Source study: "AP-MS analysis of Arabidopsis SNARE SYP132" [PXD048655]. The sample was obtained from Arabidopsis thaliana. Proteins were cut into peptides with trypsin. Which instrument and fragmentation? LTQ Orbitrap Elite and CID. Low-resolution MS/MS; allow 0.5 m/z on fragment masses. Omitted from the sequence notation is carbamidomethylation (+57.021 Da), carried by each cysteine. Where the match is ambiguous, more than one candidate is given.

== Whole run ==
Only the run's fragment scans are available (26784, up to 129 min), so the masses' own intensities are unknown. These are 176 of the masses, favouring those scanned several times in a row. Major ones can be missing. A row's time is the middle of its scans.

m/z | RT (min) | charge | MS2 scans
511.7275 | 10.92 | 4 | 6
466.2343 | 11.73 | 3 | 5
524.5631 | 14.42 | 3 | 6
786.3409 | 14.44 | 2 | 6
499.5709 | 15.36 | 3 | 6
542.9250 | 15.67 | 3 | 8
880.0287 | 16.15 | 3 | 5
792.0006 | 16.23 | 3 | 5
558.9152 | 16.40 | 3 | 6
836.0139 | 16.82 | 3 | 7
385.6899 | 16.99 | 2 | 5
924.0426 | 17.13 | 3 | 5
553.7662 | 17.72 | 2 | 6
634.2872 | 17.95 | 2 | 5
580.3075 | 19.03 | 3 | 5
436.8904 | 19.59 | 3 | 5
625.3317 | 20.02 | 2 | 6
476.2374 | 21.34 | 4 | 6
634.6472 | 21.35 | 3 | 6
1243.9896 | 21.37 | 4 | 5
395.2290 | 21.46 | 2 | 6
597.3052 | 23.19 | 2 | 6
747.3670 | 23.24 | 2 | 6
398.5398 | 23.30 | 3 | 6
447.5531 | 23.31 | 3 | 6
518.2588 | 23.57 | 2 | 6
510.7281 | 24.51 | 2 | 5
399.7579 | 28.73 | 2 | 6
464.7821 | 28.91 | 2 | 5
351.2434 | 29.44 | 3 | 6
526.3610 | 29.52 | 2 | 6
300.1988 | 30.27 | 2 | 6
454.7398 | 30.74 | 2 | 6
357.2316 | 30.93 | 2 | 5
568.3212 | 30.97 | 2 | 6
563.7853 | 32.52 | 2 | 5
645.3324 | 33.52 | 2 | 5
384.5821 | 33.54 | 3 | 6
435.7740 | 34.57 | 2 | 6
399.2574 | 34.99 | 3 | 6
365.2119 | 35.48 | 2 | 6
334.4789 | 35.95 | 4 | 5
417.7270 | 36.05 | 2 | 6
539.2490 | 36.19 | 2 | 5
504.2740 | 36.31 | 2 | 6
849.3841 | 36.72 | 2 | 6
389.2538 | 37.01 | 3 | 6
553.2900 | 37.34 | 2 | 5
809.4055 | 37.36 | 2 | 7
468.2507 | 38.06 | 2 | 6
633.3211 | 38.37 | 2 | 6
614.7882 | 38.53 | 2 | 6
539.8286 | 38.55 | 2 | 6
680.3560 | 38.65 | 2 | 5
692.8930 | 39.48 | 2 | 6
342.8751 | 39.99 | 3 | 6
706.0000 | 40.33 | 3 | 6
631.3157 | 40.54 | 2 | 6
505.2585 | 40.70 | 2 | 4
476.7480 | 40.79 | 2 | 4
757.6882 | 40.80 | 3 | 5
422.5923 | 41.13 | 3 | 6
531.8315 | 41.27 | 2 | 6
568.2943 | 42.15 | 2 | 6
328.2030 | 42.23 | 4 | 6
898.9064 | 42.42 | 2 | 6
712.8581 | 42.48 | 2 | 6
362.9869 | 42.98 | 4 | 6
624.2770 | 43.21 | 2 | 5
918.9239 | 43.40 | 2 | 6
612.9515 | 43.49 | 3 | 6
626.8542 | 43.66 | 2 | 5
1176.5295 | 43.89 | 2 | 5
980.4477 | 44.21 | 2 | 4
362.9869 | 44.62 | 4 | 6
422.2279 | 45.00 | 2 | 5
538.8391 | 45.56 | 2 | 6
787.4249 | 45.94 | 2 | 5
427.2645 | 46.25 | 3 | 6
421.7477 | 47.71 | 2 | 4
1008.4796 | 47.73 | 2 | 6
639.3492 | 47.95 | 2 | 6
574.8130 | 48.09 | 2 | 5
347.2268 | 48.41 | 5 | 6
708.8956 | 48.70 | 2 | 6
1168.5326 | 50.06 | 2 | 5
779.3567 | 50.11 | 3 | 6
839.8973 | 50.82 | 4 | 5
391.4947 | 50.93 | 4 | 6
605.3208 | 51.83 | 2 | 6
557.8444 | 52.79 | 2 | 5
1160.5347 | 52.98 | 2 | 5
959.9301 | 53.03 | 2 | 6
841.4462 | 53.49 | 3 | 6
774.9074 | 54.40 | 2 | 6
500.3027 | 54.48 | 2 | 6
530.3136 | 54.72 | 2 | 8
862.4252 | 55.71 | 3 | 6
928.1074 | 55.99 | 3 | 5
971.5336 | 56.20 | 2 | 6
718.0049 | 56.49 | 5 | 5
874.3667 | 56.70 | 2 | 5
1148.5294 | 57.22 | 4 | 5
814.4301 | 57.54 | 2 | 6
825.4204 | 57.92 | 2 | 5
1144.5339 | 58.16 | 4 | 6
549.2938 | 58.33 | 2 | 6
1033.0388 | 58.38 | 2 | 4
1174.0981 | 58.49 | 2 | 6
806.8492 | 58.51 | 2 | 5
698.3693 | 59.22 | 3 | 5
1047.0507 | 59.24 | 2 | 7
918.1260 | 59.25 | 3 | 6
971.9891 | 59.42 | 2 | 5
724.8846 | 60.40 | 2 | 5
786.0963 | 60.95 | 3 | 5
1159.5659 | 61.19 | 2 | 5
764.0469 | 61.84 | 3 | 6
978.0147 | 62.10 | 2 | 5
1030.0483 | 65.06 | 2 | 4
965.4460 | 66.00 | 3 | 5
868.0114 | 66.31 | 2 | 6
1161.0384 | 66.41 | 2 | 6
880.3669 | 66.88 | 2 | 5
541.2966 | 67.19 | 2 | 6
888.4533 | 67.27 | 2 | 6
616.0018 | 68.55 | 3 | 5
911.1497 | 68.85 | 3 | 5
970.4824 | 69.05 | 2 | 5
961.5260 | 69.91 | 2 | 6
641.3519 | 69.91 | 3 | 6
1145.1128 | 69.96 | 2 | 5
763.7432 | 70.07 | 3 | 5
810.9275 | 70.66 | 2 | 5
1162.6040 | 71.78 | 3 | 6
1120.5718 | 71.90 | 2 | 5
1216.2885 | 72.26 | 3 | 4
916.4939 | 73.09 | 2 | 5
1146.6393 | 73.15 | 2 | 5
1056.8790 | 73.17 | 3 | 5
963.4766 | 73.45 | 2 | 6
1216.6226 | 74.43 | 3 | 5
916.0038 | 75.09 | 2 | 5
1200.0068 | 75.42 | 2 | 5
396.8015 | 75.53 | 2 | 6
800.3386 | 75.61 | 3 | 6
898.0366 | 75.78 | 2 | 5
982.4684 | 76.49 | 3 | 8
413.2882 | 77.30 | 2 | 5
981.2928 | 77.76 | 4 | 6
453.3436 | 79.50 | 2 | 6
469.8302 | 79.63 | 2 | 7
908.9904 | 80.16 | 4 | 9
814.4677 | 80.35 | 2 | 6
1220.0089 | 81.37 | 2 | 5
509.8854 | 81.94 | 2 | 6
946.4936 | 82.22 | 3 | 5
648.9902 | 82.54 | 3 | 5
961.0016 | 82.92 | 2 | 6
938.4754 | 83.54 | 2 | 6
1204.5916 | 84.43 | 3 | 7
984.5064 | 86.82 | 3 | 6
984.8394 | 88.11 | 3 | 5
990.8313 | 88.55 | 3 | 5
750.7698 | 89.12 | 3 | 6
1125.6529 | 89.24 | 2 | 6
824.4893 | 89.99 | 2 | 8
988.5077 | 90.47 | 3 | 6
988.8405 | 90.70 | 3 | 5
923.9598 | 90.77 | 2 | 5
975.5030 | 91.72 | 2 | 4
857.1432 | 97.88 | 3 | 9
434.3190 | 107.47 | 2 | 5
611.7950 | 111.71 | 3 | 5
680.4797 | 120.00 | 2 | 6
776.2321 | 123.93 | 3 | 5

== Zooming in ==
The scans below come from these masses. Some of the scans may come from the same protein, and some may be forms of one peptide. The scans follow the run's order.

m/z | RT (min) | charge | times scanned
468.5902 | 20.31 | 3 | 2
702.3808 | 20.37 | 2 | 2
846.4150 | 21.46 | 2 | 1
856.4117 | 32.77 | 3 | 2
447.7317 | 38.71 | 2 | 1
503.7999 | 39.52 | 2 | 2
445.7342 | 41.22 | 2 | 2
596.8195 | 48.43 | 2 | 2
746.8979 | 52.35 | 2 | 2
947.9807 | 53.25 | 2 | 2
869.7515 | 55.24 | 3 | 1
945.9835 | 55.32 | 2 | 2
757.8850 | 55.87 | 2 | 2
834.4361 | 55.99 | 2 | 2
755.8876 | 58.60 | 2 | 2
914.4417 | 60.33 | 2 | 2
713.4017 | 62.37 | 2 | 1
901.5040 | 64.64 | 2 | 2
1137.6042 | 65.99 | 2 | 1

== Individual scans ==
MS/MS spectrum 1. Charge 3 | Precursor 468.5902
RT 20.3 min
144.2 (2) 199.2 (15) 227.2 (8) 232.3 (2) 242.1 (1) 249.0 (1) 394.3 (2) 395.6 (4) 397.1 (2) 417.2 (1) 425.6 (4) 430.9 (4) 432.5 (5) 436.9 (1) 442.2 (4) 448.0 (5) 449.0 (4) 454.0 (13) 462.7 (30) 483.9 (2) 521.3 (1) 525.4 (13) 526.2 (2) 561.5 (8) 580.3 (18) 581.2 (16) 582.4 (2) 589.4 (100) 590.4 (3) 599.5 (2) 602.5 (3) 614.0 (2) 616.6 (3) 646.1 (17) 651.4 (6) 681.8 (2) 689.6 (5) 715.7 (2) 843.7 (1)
What it could be: {"ILQM(+15.99)NVKPETSK": 0.99}
From: Phenylalanine--tRNA ligase beta subunit, cytoplasmic (At1g72550, Q9SGE9)
Fragment matches:
m/z 561.5: y5
m/z 689.6: y6
m/z 525.4: y9++
m/z 589.4: y10++
m/z 646.1: y11++
m/z 227.2: b2
m/z 616.6: b5
m/z 715.7: b6
m/z 843.7: b7
m/z 580.3: y10-H2O++
m/z 599.5: b5-NH3
m/z 199.2: a2

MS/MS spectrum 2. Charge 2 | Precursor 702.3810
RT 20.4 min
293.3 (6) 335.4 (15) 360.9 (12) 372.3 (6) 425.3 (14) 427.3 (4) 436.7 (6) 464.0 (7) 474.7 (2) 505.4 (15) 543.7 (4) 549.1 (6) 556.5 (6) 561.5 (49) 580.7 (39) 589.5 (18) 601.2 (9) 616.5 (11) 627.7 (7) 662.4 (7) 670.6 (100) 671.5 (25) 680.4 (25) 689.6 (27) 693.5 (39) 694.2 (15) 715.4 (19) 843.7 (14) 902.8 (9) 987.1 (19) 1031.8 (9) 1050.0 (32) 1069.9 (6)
The same neutral mass as scan 1, in a different charge state and at about the same time. The peaks in common include scan 1's b5, b6, b7, y5, y6 and y10++.
What it could be: {"ILQM(+15.99)NVKPETSK": 0.99}
From: Phenylalanine--tRNA ligase beta subunit, cytoplasmic (At1g72550, Q9SGE9)
Fragment matches:
m/z 335.4: y3
m/z 561.5: y5
m/z 689.6: y6
m/z 902.8: y8
m/z 1050.0: y9
m/z 589.5: y10++
m/z 616.5: b5
m/z 715.4: b6
m/z 843.7: b7
m/z 1069.9: b9
m/z 1031.8: y9-H2O
m/z 580.7: y10-H2O++
m/z 693.5: precursor-H2O++

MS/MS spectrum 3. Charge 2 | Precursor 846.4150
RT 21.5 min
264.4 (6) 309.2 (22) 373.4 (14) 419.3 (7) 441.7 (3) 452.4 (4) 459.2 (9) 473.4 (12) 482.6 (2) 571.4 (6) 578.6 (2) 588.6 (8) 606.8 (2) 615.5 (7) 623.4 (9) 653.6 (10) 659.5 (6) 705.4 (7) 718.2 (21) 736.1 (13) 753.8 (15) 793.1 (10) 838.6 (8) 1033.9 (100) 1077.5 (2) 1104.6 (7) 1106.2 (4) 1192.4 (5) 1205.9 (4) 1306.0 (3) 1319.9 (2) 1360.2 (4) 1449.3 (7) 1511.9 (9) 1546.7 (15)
What it could be: {"SVAENSAPSAYKNPEK": 0.99}
From: T12C22.11 protein (T12C22.11, Q9LPE7)
Fragment matches:
m/z 373.4: y3
m/z 615.5: y5
m/z 1033.9: y9
m/z 1104.6: y10
m/z 1306.0: y12
m/z 653.6: y12++
m/z 718.2: y13++
m/z 753.8: y14++
m/z 588.6: b6
m/z 659.5: b7
m/z 1077.5: b11
m/z 1205.9: b12
m/z 1319.9: b13
m/z 571.4: b6-NH3
m/z 473.4: a5

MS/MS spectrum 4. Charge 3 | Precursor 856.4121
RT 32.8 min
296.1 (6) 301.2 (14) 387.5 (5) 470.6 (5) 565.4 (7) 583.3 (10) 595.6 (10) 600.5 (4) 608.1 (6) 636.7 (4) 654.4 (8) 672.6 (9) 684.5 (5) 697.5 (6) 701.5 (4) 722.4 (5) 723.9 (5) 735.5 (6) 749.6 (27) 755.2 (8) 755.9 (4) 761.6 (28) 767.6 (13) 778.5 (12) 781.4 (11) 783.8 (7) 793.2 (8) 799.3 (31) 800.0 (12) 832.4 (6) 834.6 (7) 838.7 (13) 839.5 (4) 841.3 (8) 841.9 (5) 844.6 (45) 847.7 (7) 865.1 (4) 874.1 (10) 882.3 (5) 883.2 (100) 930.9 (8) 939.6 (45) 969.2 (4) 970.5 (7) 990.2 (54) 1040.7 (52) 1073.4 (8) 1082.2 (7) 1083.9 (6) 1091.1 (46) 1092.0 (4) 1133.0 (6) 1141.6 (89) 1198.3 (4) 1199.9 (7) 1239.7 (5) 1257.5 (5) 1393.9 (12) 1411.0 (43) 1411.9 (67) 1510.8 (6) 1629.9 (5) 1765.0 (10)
What it could be: {"ATITTTTLPSHDETKTESTEFEK": 0.90}
From: Cytosolic sulfotransferase 18 (SOT18, Q9C9C9)
Fragment matches:
m/z 970.5: y8
m/z 600.5: y10++
m/z 834.6: y14++
m/z 1765.0: y15
m/z 883.2: y15++
m/z 939.6: y16++
m/z 990.2: y17++
m/z 1040.7: y18++
m/z 1091.1: y19++
m/z 1141.6: y20++
m/z 761.6: y20+++
m/z 1198.3: y21++
m/z 387.5: b4
m/z 735.5: b14++
m/z 1073.4: b20++
m/z 874.1: y15-H2O++
m/z 654.4: y17-H2O+++
m/z 1082.2: y19-H2O++
m/z 583.3: y15-H2O+++ or y15-NH3+++
m/z 672.6: b19+++ or b7-H2O
m/z 799.3: b15++ or y21+++
m/z 841.3: b16-H2O++ or b16-NH3++

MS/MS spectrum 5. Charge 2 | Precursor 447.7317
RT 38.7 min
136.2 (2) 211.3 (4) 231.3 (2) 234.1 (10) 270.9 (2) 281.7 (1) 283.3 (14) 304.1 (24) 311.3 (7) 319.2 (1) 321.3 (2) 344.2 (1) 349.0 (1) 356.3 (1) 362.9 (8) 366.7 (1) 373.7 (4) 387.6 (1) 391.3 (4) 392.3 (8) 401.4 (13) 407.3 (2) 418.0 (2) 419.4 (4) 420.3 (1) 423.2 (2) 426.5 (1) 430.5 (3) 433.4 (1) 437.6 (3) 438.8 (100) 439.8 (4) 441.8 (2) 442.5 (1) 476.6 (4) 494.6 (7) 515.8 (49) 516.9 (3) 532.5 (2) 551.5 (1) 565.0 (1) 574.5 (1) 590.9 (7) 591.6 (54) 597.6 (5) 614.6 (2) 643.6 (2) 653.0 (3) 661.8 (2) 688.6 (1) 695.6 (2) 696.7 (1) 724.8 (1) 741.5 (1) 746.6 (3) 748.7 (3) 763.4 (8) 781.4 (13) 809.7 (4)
What it could be: {"IW(+3.99)DLESK": 0.90}
From: Small ribosomal subunit protein RACK1z (RACK1A, O24456) (or a close relative)
Fragment matches:
m/z 234.1: y2
m/z 362.9: y3
m/z 591.6: y5
m/z 781.4: y6
m/z 304.1: b2
m/z 419.4: b3
m/z 763.4: y6-H2O
m/z 401.4: b3-H2O
m/z 438.8: precursor-H2O++
m/z 420.3: b3 isotope

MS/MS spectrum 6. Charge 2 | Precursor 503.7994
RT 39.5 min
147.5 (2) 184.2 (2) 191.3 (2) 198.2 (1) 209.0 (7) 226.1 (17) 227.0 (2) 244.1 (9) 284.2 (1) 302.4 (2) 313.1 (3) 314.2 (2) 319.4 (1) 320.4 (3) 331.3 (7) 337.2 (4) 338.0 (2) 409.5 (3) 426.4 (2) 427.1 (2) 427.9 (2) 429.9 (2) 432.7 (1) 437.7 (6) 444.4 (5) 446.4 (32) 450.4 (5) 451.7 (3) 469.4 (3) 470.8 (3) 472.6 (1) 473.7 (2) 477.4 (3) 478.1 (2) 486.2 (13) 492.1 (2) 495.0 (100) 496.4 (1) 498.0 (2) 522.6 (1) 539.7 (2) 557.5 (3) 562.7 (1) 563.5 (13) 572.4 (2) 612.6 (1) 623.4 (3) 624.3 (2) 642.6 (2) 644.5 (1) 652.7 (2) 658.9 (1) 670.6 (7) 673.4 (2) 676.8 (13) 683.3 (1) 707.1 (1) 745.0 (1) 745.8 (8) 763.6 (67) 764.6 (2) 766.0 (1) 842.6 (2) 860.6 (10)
What it could be: {"DKSIILW(+3.99)K": 0.90}
From: Small ribosomal subunit protein RACK1z (RACK1A, O24456) (or a close relative)
Fragment matches:
m/z 337.2: y2
m/z 450.4: y3
m/z 563.5: y4
m/z 763.6: y6
m/z 446.4: y7++
m/z 244.1: b2
m/z 331.3: b3
m/z 444.4: b4
m/z 557.5: b5
m/z 670.6: b6
m/z 860.6: b7
m/z 226.1: b2-H2O
m/z 426.4: b4-H2O
m/z 642.6: a6
m/z 495.0: precursor-H2O++
m/z 764.6: y6 isotope

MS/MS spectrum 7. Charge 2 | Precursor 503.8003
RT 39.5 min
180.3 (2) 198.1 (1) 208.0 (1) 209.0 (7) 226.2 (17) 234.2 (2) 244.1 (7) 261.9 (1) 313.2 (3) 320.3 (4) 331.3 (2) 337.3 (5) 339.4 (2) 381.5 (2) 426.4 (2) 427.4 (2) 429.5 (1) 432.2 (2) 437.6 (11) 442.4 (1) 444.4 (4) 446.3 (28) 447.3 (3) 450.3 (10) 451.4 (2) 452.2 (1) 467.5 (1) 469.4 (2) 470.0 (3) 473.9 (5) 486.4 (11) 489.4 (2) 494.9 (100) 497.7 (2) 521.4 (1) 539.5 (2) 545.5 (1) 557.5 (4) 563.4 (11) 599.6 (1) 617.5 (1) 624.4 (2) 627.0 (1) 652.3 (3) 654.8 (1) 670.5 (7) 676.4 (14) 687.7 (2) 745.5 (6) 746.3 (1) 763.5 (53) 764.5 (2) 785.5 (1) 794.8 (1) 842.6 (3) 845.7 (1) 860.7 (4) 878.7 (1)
Same precursor as scan 6 and at about the same time. The peaks in common include that scan's b5, b6, b7, y2, y3, y4, y6 and y7++.
What it could be: {"DKSIILW(+3.99)K": 0.90}
From: Small ribosomal subunit protein RACK1z (RACK1A, O24456) (or a close relative)
Fragment matches:
m/z 337.3: y2
m/z 450.3: y3
m/z 563.4: y4
m/z 676.4: y5
m/z 763.5: y6
m/z 446.3: y7++
m/z 244.1: b2
m/z 331.3: b3
m/z 444.4: b4
m/z 557.5: b5
m/z 670.5: b6
m/z 860.7: b7
m/z 320.3: y2-NH3
m/z 432.2: y3-H2O
m/z 745.5: y6-H2O
m/z 437.6: y7-H2O++
m/z 226.2: b2-H2O
m/z 313.2: b3-H2O
m/z 652.3: b6-H2O
m/z 842.6: b7-H2O
m/z 494.9: precursor-H2O++
m/z 451.4: y3 isotope
m/z 764.5: y6 isotope

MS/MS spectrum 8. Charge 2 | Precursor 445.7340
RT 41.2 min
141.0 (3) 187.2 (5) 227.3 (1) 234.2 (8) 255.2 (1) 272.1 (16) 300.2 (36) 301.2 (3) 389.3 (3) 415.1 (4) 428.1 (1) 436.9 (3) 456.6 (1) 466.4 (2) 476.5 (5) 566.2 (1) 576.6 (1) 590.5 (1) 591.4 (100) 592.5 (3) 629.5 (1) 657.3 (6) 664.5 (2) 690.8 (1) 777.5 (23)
Relative to scan 5, the neutral mass is about 4.00 Da lighter. Recurring here: that scan's y2 and y5. Moved by the same mass: that scan's b2 to 300.2, b3 to 415.1, y6 to 777.5.
What it could be: {"IWDLESK": 0.95}
From: Small ribosomal subunit protein RACK1z (RACK1A, O24456) (or a close relative)
Fragment matches:
m/z 234.2: y2
m/z 476.5: y4
m/z 591.4: y5
m/z 777.5: y6
m/z 389.3: y6++
m/z 300.2: b2
m/z 415.1: b3
m/z 657.3: b5
m/z 272.1: a2
m/z 436.9: precursor-H2O++
m/z 592.5: y5 isotope

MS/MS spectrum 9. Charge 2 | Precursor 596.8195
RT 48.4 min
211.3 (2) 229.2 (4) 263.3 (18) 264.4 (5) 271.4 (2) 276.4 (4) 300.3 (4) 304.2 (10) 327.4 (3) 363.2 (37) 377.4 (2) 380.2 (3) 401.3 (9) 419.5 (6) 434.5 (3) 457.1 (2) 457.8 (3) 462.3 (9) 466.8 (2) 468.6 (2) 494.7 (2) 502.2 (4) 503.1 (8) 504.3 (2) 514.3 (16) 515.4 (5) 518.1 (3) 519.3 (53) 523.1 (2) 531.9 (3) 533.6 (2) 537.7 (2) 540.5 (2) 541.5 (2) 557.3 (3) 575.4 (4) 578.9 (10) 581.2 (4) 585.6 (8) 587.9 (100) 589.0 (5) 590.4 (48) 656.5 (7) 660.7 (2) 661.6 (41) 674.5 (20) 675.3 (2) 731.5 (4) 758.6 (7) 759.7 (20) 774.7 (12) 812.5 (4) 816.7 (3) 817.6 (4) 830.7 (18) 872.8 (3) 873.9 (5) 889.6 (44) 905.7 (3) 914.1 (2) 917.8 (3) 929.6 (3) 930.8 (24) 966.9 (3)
What it could be: {"LW(+3.99)DLAAGVSTR": 0.90}
From: Small ribosomal subunit protein RACK1z (RACK1A, O24456)
Fragment matches:
m/z 363.2: y3
m/z 462.3: y4
m/z 519.3: y5
m/z 590.4: y6
m/z 661.6: y7
m/z 774.7: y8
m/z 889.6: y9
m/z 304.2: b2
m/z 419.5: b3
m/z 674.5: b6
m/z 731.5: b7
m/z 830.7: b8
m/z 401.3: b3-H2O
m/z 514.3: b4-H2O
m/z 585.6: b5-H2O
m/z 656.5: b6-H2O
m/z 812.5: b8-H2O
m/z 504.3: a4
m/z 587.9: precursor-H2O++
m/z 515.4: b4-H2O isotope
m/z 675.3: b6 isotope

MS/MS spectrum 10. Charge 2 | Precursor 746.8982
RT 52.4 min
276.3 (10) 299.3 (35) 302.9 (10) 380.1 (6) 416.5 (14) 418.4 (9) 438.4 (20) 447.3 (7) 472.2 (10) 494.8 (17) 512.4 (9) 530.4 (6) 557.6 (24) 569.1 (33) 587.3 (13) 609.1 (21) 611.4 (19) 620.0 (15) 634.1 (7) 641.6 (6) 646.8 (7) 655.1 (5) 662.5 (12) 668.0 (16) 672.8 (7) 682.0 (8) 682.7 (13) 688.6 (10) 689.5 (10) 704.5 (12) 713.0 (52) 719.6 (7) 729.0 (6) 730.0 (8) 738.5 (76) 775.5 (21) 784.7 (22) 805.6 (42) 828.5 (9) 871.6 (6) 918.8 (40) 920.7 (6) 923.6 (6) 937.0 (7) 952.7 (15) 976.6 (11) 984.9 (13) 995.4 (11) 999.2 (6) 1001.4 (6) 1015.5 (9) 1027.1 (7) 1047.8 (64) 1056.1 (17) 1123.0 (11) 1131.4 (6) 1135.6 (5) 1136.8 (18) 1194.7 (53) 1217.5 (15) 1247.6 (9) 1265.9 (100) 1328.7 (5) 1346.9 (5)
What it could be: {"VQAFEISTELVEK": 0.99}
From: T10O22.24 (Q9LM23)
Fragment matches:
m/z 276.3: y2
m/z 805.6: y7
m/z 918.8: y8
m/z 1047.8: y9
m/z 1194.7: y10
m/z 1265.9: y11
m/z 299.3: b3
m/z 688.6: b6
m/z 775.5: b7
m/z 1346.9: b12
m/z 1328.7: b12-H2O
m/z 418.4: a4

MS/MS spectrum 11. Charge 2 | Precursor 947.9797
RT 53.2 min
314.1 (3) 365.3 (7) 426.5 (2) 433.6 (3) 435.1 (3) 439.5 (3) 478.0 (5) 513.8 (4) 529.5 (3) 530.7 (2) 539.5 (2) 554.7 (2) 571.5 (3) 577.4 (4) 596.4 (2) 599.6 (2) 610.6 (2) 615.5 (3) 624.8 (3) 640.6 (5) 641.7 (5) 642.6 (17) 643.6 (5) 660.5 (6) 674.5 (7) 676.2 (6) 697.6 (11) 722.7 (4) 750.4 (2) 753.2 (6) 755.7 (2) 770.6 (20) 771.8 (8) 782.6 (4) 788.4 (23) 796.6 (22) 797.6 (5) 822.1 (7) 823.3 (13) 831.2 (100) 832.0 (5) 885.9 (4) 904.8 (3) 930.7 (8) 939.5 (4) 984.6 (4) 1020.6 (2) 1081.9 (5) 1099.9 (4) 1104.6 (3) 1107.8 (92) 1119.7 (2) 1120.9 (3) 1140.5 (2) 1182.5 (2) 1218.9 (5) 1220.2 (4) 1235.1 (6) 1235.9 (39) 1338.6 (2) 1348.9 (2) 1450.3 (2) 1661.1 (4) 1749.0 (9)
What it could be: {"FSPNTLQPTIVSASW(+3.99)DK": 0.85}
From: Small ribosomal subunit protein RACK1z (RACK1A, O24456)
Fragment matches:
m/z 539.5: y4
m/z 610.6: y5
m/z 697.6: y6
m/z 796.6: y7
m/z 1107.8: y10
m/z 554.7: y10++
m/z 1235.9: y11
m/z 1348.9: y12
m/z 782.6: y14++
m/z 1661.1: y15
m/z 831.2: y15++
m/z 660.5: b6
m/z 788.4: b7
m/z 1099.9: b10
m/z 1749.0: b16
m/z 1218.9: y11-NH3
m/z 529.5: b5-H2O
m/z 642.6: b6-H2O
m/z 770.6: b7-H2O
m/z 1081.9: b10-H2O
m/z 797.6: y7 isotope

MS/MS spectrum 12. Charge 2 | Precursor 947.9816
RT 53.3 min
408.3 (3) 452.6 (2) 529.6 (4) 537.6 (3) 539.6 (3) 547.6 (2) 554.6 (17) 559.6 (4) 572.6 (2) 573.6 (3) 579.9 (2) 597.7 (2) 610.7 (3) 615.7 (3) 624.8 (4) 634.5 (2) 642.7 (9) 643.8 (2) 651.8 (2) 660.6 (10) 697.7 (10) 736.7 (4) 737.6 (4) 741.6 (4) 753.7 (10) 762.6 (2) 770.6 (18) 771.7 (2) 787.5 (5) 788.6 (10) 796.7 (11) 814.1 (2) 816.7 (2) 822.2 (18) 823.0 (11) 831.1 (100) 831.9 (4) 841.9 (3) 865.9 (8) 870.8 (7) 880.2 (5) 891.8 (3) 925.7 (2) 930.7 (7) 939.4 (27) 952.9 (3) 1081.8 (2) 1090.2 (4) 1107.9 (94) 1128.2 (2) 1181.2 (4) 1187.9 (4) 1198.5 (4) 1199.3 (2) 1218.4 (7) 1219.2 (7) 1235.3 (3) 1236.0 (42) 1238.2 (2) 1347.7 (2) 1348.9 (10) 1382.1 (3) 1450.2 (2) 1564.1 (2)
Same precursor as scan 11 and at about the same time. Recurring here: that scan's y5, y6, y7, y10, y10++, y11, y12 and y15++.
What it could be: {"FSPNTLQPTIVSASW(+3.99)DK": 0.85}
From: Small ribosomal subunit protein RACK1z (RACK1A, O24456)
Fragment matches:
m/z 539.6: y4
m/z 610.7: y5
m/z 697.7: y6
m/z 796.7: y7
m/z 1107.9: y10
m/z 554.6: y10++
m/z 1236.0: y11
m/z 1348.9: y12
m/z 1564.1: y14
m/z 831.1: y15++
m/z 660.6: b6
m/z 788.6: b7
m/z 891.8: y8-H2O
m/z 822.2: y15-H2O++
m/z 529.6: b5-H2O
m/z 642.7: b6-H2O
m/z 770.6: b7-H2O
m/z 1081.8: b10-H2O
m/z 939.4: precursor-H2O++
m/z 643.8: b6-H2O isotope

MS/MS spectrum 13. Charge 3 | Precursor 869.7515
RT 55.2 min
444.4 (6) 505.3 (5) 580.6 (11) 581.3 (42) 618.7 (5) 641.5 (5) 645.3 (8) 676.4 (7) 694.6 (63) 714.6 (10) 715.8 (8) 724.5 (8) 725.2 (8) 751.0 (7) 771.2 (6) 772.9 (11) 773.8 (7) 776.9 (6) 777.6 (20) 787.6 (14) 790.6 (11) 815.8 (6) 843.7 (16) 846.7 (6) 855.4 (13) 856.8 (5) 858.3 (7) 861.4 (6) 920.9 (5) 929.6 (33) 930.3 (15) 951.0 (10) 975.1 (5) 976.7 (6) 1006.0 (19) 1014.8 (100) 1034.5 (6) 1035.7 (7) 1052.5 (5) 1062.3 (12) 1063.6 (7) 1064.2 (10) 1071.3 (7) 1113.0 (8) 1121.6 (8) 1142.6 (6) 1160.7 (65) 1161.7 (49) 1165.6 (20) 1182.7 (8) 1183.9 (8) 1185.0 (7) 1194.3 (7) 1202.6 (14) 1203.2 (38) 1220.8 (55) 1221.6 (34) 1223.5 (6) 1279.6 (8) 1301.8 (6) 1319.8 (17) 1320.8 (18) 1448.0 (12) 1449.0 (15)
What it could be: {"YDSTLGIFDADVKPSGETAISVDGK + a sodium ion in place of a proton (+21.982 Da) (site open)": 0.90}
From: Glyceraldehyde-3-phosphate dehydrogenase GAPA1, chloroplastic (GAPA1, P25856)
Fragment matches:
m/z 618.7: y6
m/z 790.6: y8
m/z 976.7: y10
m/z 1063.6: y11
m/z 1160.7: y12
m/z 645.3: y13++
m/z 694.6: y14++
m/z 787.6: y16++
m/z 929.6: y18++
m/z 1014.8: y20++
m/z 1071.3: y21++
m/z 714.6: y21+++
m/z 580.6: b5
m/z 1034.5: b9
m/z 1220.8: b11
m/z 1319.8: b12
m/z 1448.0: b13
m/z 724.5: b13++
m/z 1062.3: y21-H2O++
m/z 1301.8: b12-H2O
m/z 772.9: b14++ or y8-H2O
m/z 1202.6: b23++ or b11-H2O
m/z 1161.7: y12 isotope
m/z 1221.6: b11 isotope

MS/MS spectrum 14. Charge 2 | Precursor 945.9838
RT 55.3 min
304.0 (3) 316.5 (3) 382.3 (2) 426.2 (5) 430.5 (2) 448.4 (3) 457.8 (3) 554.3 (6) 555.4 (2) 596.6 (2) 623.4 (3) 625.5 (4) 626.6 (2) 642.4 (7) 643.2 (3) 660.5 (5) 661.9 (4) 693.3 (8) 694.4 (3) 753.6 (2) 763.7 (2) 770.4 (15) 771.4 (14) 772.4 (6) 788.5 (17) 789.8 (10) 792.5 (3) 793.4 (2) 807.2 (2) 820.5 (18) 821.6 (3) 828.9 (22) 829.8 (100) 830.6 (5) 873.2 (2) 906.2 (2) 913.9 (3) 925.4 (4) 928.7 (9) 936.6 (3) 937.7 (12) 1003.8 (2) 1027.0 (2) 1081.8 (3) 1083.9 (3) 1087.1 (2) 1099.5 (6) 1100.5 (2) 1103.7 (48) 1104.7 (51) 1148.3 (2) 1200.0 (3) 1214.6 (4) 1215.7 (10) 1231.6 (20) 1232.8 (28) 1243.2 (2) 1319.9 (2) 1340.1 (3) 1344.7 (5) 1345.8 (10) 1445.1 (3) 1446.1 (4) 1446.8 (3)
Against scan 11, this peptide measures about 3.99 Da lighter. The peaks in common include scan 11's b6, b7 and b10. Shifted by that mass: that scan's y6 to 693.3, y7 to 792.5, y10 to 1103.7, y11 to 1231.6, y12 to 1344.7.
What it could be: {"FSPNTLQPTIVSASWDK": 0.99}
From: Small ribosomal subunit protein RACK1z (RACK1A, O24456)
Fragment matches:
m/z 448.4: y3
m/z 693.3: y6
m/z 792.5: y7
m/z 1103.7: y10
m/z 1231.6: y11
m/z 1344.7: y12
m/z 828.9: y15++
m/z 660.5: b6
m/z 788.5: b7
m/z 1099.5: b10
m/z 1214.6: y11-NH3
m/z 642.4: b6-H2O
m/z 770.4: b7-H2O
m/z 694.4: y6 isotope
m/z 793.4: y7 isotope
m/z 1100.5: b10 isotope

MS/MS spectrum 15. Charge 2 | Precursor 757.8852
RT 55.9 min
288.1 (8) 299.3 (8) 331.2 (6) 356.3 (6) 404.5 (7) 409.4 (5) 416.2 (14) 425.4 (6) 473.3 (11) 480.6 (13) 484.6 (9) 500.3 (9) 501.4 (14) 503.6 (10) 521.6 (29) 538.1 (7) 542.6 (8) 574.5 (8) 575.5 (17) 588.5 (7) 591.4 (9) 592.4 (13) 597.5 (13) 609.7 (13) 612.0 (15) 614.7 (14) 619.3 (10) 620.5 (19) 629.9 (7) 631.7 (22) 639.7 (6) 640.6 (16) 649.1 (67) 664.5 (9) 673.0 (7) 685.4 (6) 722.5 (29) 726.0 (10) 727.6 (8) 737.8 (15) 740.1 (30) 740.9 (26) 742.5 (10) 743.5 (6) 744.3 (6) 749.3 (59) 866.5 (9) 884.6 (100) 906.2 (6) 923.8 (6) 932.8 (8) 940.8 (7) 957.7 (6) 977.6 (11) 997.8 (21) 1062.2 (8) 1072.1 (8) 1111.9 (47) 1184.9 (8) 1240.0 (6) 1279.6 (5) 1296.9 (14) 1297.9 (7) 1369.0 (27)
What it could be: {"AFGQNLEYAW(+3.99)LAK": 0.90}
From: Coenzyme Q-binding protein COQ10 START domain-containing protein (At4g01883, A0A5S9XPB8)
Fragment matches:
m/z 331.2: y3
m/z 521.6: y4
m/z 592.4: y5
m/z 884.6: y7
m/z 997.8: y8
m/z 1111.9: y9
m/z 1240.0: y10
m/z 620.5: y10++
m/z 1296.9: y11
m/z 649.1: y11++
m/z 722.5: y12++
m/z 404.5: b4
m/z 631.7: b6
m/z 923.8: b8
m/z 1184.9: b10
m/z 1369.0: b12
m/z 503.6: y4-H2O
m/z 574.5: y5-H2O
m/z 575.5: y5-NH3
m/z 500.3: b5-H2O
m/z 501.4: b5-NH3
m/z 742.5: b7-H2O
m/z 977.6: b9-NH3
m/z 749.3: precursor-H2O++

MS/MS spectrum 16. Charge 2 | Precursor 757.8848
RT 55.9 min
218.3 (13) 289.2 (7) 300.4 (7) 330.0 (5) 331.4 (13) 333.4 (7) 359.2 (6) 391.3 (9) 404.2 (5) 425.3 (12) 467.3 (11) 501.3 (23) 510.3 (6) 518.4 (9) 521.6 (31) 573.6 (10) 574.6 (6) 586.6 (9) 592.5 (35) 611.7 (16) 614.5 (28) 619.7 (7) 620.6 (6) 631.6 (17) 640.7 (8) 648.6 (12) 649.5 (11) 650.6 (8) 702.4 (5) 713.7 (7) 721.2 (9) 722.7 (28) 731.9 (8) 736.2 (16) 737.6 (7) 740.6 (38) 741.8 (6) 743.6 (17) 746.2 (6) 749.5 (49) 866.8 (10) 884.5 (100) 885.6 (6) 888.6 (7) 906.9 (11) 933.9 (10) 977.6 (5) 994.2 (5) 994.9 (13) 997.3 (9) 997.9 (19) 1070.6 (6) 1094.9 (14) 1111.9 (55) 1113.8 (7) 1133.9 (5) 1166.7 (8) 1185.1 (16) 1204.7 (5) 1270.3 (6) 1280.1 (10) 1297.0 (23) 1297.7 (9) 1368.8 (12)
The same precursor as scan 15 and at about the same time. Recurring here: that scan's y3, y4, y5, y7, y8, y9, y11 and y12++.
What it could be: {"AFGQNLEYAW(+3.99)LAK": 0.90}
From: Coenzyme Q-binding protein COQ10 START domain-containing protein (At4g01883, A0A5S9XPB8)
Fragment matches:
m/z 218.3: y2
m/z 331.4: y3
m/z 521.6: y4
m/z 592.5: y5
m/z 884.5: y7
m/z 997.9: y8
m/z 1111.9: y9
m/z 1297.0: y11
m/z 722.7: y12++
m/z 518.4: b5
m/z 631.6: b6
m/z 994.9: b9
m/z 1297.7: b11
m/z 1368.8: b12
m/z 737.6: y6-H2O
m/z 1094.9: y9-NH3
m/z 611.7: y10-H2O++
m/z 713.7: y12-H2O++
m/z 501.3: b5-NH3
m/z 614.5: b6-NH3
m/z 743.6: b7-NH3
m/z 977.6: b9-NH3
m/z 1166.7: b10-H2O
m/z 885.6: y7 isotope

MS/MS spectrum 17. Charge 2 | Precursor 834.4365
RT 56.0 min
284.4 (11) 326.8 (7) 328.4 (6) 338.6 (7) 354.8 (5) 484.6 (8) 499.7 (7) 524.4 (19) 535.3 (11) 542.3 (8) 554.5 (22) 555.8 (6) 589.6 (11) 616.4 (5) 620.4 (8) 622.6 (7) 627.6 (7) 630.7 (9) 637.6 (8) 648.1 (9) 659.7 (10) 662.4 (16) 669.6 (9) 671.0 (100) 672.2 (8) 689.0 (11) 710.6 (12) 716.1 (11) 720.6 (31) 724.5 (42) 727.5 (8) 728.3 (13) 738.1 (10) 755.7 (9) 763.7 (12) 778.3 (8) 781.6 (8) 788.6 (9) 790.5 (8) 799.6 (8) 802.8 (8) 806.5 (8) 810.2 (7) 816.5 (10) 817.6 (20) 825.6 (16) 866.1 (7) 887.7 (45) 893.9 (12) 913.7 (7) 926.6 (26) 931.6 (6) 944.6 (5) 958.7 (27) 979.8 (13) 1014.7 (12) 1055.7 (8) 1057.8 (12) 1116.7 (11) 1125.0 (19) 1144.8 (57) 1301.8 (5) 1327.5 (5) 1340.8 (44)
What it could be: {"VEVPVSVAYGLYSER": 0.99}
From: Coenzyme Q-binding protein COQ10 START domain-containing protein (At4g01883, A0A5S9XPB8)
Fragment matches:
m/z 554.5: y4
m/z 724.5: y6
m/z 887.7: y7
m/z 958.7: y8
m/z 1057.8: y9
m/z 1144.8: y10
m/z 622.6: y11++
m/z 1340.8: y12
m/z 671.0: y12++
m/z 720.6: y13++
m/z 328.4: b3
m/z 524.4: b5
m/z 710.6: b7
m/z 781.6: b8
m/z 944.6: b9
m/z 763.7: b8-H2O
m/z 926.6: b9-H2O
m/z 825.6: precursor-H2O++

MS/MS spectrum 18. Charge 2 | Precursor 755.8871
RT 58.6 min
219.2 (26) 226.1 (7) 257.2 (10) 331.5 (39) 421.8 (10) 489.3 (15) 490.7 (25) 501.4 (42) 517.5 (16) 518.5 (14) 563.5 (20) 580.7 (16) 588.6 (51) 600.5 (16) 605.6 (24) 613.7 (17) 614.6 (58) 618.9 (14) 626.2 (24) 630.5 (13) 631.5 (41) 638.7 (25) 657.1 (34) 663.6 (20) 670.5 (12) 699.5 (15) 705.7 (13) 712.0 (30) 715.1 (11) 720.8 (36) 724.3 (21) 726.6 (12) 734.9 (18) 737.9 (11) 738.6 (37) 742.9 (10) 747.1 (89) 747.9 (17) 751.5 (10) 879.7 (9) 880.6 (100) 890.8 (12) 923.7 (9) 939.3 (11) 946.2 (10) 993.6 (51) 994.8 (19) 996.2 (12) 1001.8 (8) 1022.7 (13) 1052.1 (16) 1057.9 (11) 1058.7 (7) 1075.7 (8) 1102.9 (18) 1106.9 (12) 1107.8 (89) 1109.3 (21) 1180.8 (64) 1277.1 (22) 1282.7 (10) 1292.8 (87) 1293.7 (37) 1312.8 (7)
Compared with scan 16, the neutral mass is about 4.00 Da lighter. The peaks in common include scan 16's b6 and y3. Shifted by that mass: that scan's y4 to 517.5, y5 to 588.6, y7 to 880.6, y8 to 993.6, y9 to 1107.8.
What it could be: {"AFGQNLEYAWLAK": 0.99}
From: Coenzyme Q-binding protein COQ10 START domain-containing protein (At4g01883, A0A5S9XPB8)
Fragment matches:
m/z 331.5: y3
m/z 517.5: y4
m/z 588.6: y5
m/z 751.5: y6
m/z 880.6: y7
m/z 993.6: y8
m/z 1107.8: y9
m/z 1292.8: y11
m/z 720.8: y12++
m/z 219.2: b2
m/z 631.5: b6
m/z 923.7: b8
m/z 1180.8: b10
m/z 501.4: b5-NH3
m/z 747.1: precursor-H2O++

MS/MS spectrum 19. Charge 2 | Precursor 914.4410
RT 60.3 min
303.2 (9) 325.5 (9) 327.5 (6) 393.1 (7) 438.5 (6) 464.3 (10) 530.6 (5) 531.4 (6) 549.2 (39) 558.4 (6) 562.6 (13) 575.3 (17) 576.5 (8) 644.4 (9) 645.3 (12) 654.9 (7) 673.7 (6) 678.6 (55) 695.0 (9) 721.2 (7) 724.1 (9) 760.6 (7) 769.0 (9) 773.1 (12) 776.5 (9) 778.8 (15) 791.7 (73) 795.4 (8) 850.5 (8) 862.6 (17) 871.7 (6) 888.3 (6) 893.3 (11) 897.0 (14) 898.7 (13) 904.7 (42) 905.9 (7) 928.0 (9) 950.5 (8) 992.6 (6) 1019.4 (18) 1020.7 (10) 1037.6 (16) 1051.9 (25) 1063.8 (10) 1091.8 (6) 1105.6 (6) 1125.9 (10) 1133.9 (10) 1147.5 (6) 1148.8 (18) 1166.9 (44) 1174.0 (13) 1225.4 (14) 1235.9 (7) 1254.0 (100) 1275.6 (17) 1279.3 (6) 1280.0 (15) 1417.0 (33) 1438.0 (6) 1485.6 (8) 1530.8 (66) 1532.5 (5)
What it could be: {"SPINYSDFLLESASER": 0.99}
From: Cysteine--tRNA ligase, chloroplastic/mitochondrial (SYCO, F4IPY2)
Fragment matches:
m/z 549.2: y5
m/z 678.6: y6
m/z 791.7: y7
m/z 904.7: y8
m/z 1051.9: y9
m/z 1166.9: y10
m/z 1254.0: y11
m/z 1417.0: y12
m/z 1530.8: y13
m/z 1037.6: b9
m/z 1280.0: b11
m/z 1438.0: b13
m/z 531.4: y5-H2O
m/z 1148.8: y10-H2O
m/z 1235.9: y11-H2O
m/z 558.4: b5-NH3
m/z 644.4: b6-H2O
m/z 645.3: b6-NH3
m/z 760.6: b7-NH3
m/z 1020.7: b9-NH3
m/z 1133.9: b10-NH3
m/z 575.3: y10-H2O++ or b5

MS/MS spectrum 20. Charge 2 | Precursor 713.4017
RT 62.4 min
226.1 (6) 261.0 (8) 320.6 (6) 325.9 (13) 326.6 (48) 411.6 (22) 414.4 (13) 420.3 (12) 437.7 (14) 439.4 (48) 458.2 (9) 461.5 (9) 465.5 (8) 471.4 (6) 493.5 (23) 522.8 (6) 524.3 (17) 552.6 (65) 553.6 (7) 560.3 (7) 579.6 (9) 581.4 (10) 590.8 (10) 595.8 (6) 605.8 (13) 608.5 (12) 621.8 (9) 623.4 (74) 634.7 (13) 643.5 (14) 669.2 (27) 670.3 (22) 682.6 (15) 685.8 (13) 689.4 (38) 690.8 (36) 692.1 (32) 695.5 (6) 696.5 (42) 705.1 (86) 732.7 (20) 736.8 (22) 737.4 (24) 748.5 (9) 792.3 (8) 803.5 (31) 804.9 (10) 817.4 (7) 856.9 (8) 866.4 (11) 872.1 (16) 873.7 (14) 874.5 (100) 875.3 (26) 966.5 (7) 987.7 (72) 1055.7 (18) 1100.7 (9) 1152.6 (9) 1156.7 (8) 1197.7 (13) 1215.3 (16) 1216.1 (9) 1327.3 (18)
What it could be: {"PLDIIAINDTGGVK": 0.99}
From: Glyceraldehyde-3-phosphate dehydrogenase GAPA1, chloroplastic (GAPA1, P25856)
Fragment matches:
m/z 461.5: y5
m/z 690.8: y7
m/z 803.5: y8
m/z 874.5: y9
m/z 987.7: y10
m/z 1100.7: y11
m/z 608.5: y12++
m/z 439.4: b4
m/z 552.6: b5
m/z 623.4: b6
m/z 736.8: b7
m/z 1197.7: y12-H2O
m/z 553.6: b5 isotope

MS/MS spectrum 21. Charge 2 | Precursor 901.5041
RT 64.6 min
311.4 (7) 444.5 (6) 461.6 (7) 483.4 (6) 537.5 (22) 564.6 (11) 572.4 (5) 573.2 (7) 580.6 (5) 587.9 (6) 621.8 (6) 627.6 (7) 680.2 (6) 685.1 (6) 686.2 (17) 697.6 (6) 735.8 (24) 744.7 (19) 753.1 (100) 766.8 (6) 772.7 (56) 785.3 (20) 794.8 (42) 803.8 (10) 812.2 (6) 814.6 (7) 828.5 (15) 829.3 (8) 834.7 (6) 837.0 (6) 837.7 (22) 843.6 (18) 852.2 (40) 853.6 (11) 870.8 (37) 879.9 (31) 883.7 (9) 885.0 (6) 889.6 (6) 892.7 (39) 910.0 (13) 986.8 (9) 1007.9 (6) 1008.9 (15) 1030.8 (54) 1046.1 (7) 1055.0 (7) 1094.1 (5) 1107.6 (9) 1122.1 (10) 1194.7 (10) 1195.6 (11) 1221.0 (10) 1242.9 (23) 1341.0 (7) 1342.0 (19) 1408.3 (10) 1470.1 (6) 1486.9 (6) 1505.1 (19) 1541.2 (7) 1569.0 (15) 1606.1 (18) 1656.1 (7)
What it could be: {"VPTPNVSVVDLVVQVSK and a sodium ion in place of a proton (+21.982 Da), position not fixed by the fragments": 0.90}
From: Glyceraldehyde-3-phosphate dehydrogenase GAPA1, chloroplastic (GAPA1, P25856) (or a close relative)
Fragment matches:
m/z 461.6: y4
m/z 772.7: y7
m/z 910.0: y8
m/z 1008.9: y9
m/z 1107.6: y10
m/z 1194.7: y11
m/z 1505.1: y14
m/z 753.1: y14++
m/z 1606.1: y15
m/z 803.8: y15++
m/z 852.2: y16++
m/z 794.8: b8
m/z 1030.8: b10
m/z 1242.9: b12
m/z 1342.0: b13
m/z 1470.1: b14
m/z 1569.0: b15
m/z 1656.1: b16
m/z 444.5: y4-NH3
m/z 580.6: a6
m/z 766.8: a8
m/z 1541.2: a15
m/z 892.7: precursor-H2O++

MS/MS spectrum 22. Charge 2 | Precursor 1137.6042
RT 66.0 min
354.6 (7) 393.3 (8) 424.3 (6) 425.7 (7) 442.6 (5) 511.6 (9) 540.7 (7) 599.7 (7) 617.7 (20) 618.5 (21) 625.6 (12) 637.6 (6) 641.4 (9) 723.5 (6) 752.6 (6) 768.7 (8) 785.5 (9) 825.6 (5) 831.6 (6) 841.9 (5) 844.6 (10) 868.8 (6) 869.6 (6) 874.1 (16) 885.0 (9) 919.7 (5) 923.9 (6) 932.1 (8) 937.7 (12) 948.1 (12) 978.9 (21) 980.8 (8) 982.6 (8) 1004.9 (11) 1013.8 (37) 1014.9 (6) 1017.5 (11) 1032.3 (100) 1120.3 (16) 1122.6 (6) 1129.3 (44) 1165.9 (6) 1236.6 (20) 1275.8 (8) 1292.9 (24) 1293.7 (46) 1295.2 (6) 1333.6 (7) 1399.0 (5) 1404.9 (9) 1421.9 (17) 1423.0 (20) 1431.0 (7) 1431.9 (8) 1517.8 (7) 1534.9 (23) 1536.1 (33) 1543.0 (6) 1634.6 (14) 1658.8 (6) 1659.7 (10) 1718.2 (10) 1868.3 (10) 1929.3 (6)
What it could be: {"ELGIDIVIEGTGVFVDREGAGK": 0.90}
From: Glyceraldehyde-3-phosphate dehydrogenase GAPA1, chloroplastic (GAPA1, P25856)
Fragment matches:
m/z 617.7: y6
m/z 831.6: y8
m/z 978.9: y9
m/z 618.5: y12++
m/z 1292.9: y13
m/z 1421.9: y14
m/z 1534.9: y15
m/z 874.1: y17++
m/z 641.4: b6
m/z 982.6: b9
m/z 1543.0: b15
m/z 1275.8: y13-NH3
m/z 1404.9: y14-NH3
m/z 1122.6: b11-H2O
m/z 825.6: a8

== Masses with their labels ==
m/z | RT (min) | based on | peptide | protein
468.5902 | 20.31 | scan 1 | ILQM(+15.99)NVKPETSK | At1g72550
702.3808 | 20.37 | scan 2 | ILQM(+15.99)NVKPETSK | At1g72550
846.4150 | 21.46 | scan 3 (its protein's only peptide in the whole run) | SVAENSAPSAYKNPEK | T12C22.11 (rests on one peptide)
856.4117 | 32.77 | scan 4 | ATITTTTLPSHDETKTESTEFEK | SOT18
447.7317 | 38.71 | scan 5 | IW(+3.99)DLESK | RACK1A (or a close relative)
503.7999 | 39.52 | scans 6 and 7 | DKSIILW(+3.99)K | RACK1A (or a close relative)
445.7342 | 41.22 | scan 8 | IWDLESK | RACK1A (or a close relative)
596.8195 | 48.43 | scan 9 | LW(+3.99)DLAAGVSTR | RACK1A
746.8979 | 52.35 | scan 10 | VQAFEISTELVEK | T10O22.24 (Q9LM23)
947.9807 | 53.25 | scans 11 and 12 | FSPNTLQPTIVSASW(+3.99)DK | RACK1A
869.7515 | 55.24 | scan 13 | YDSTLGIFDADVKPSGETAISVDGK, carrying a sodium ion in place of a proton (+21.982 Da) at an undetermined site | GAPA1
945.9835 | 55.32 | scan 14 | FSPNTLQPTIVSASWDK | RACK1A
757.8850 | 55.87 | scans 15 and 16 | AFGQNLEYAW(+3.99)LAK | Coenzyme Q-binding protein COQ10 START domain-containing protein (A0A5S9XPB8)
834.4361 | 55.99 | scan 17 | VEVPVSVAYGLYSER | Coenzyme Q-binding protein COQ10 START domain-containing protein (A0A5S9XPB8)
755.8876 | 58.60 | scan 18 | AFGQNLEYAWLAK | Coenzyme Q-binding protein COQ10 START domain-containing protein (A0A5S9XPB8)
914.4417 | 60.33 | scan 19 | SPINYSDFLLESASER | SYCO
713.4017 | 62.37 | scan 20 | PLDIIAINDTGGVK | GAPA1
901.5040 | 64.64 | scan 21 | VPTPNVSVVDLVVQVSK with a sodium ion in place of a proton (+21.982 Da) (unlocalised) | GAPA1 (or a close relative)
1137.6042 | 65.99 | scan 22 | ELGIDIVIEGTGVFVDREGAGK | GAPA1

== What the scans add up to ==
- Scans 5, 6, 7, 8, 9, 11, 12 and 14: 4 peptides of Small ribosomal subunit protein RACK1z (RACK1A, O24456). These scans cover residues 37-44, 89-99, 158-174 and 260-266 of its 327 residues. 2 of the peptides could also come from a close relative.
- Scans 13, 20, 21 and 22: 4 peptides of Glyceraldehyde-3-phosphate dehydrogenase GAPA1, chloroplastic (GAPA1, P25856). These scans cover residues 87-100, 108-132, 149-170 and 295-311 of its 396 residues. 1 of the peptides could also come from a close relative.
- Scans 15, 16, 17 and 18: 2 peptides of Coenzyme Q-binding protein COQ10 START domain-containing protein (At4g01883, A0A5S9XPB8). These scans cover residues 87-101 and 132-144 of its 224 residues.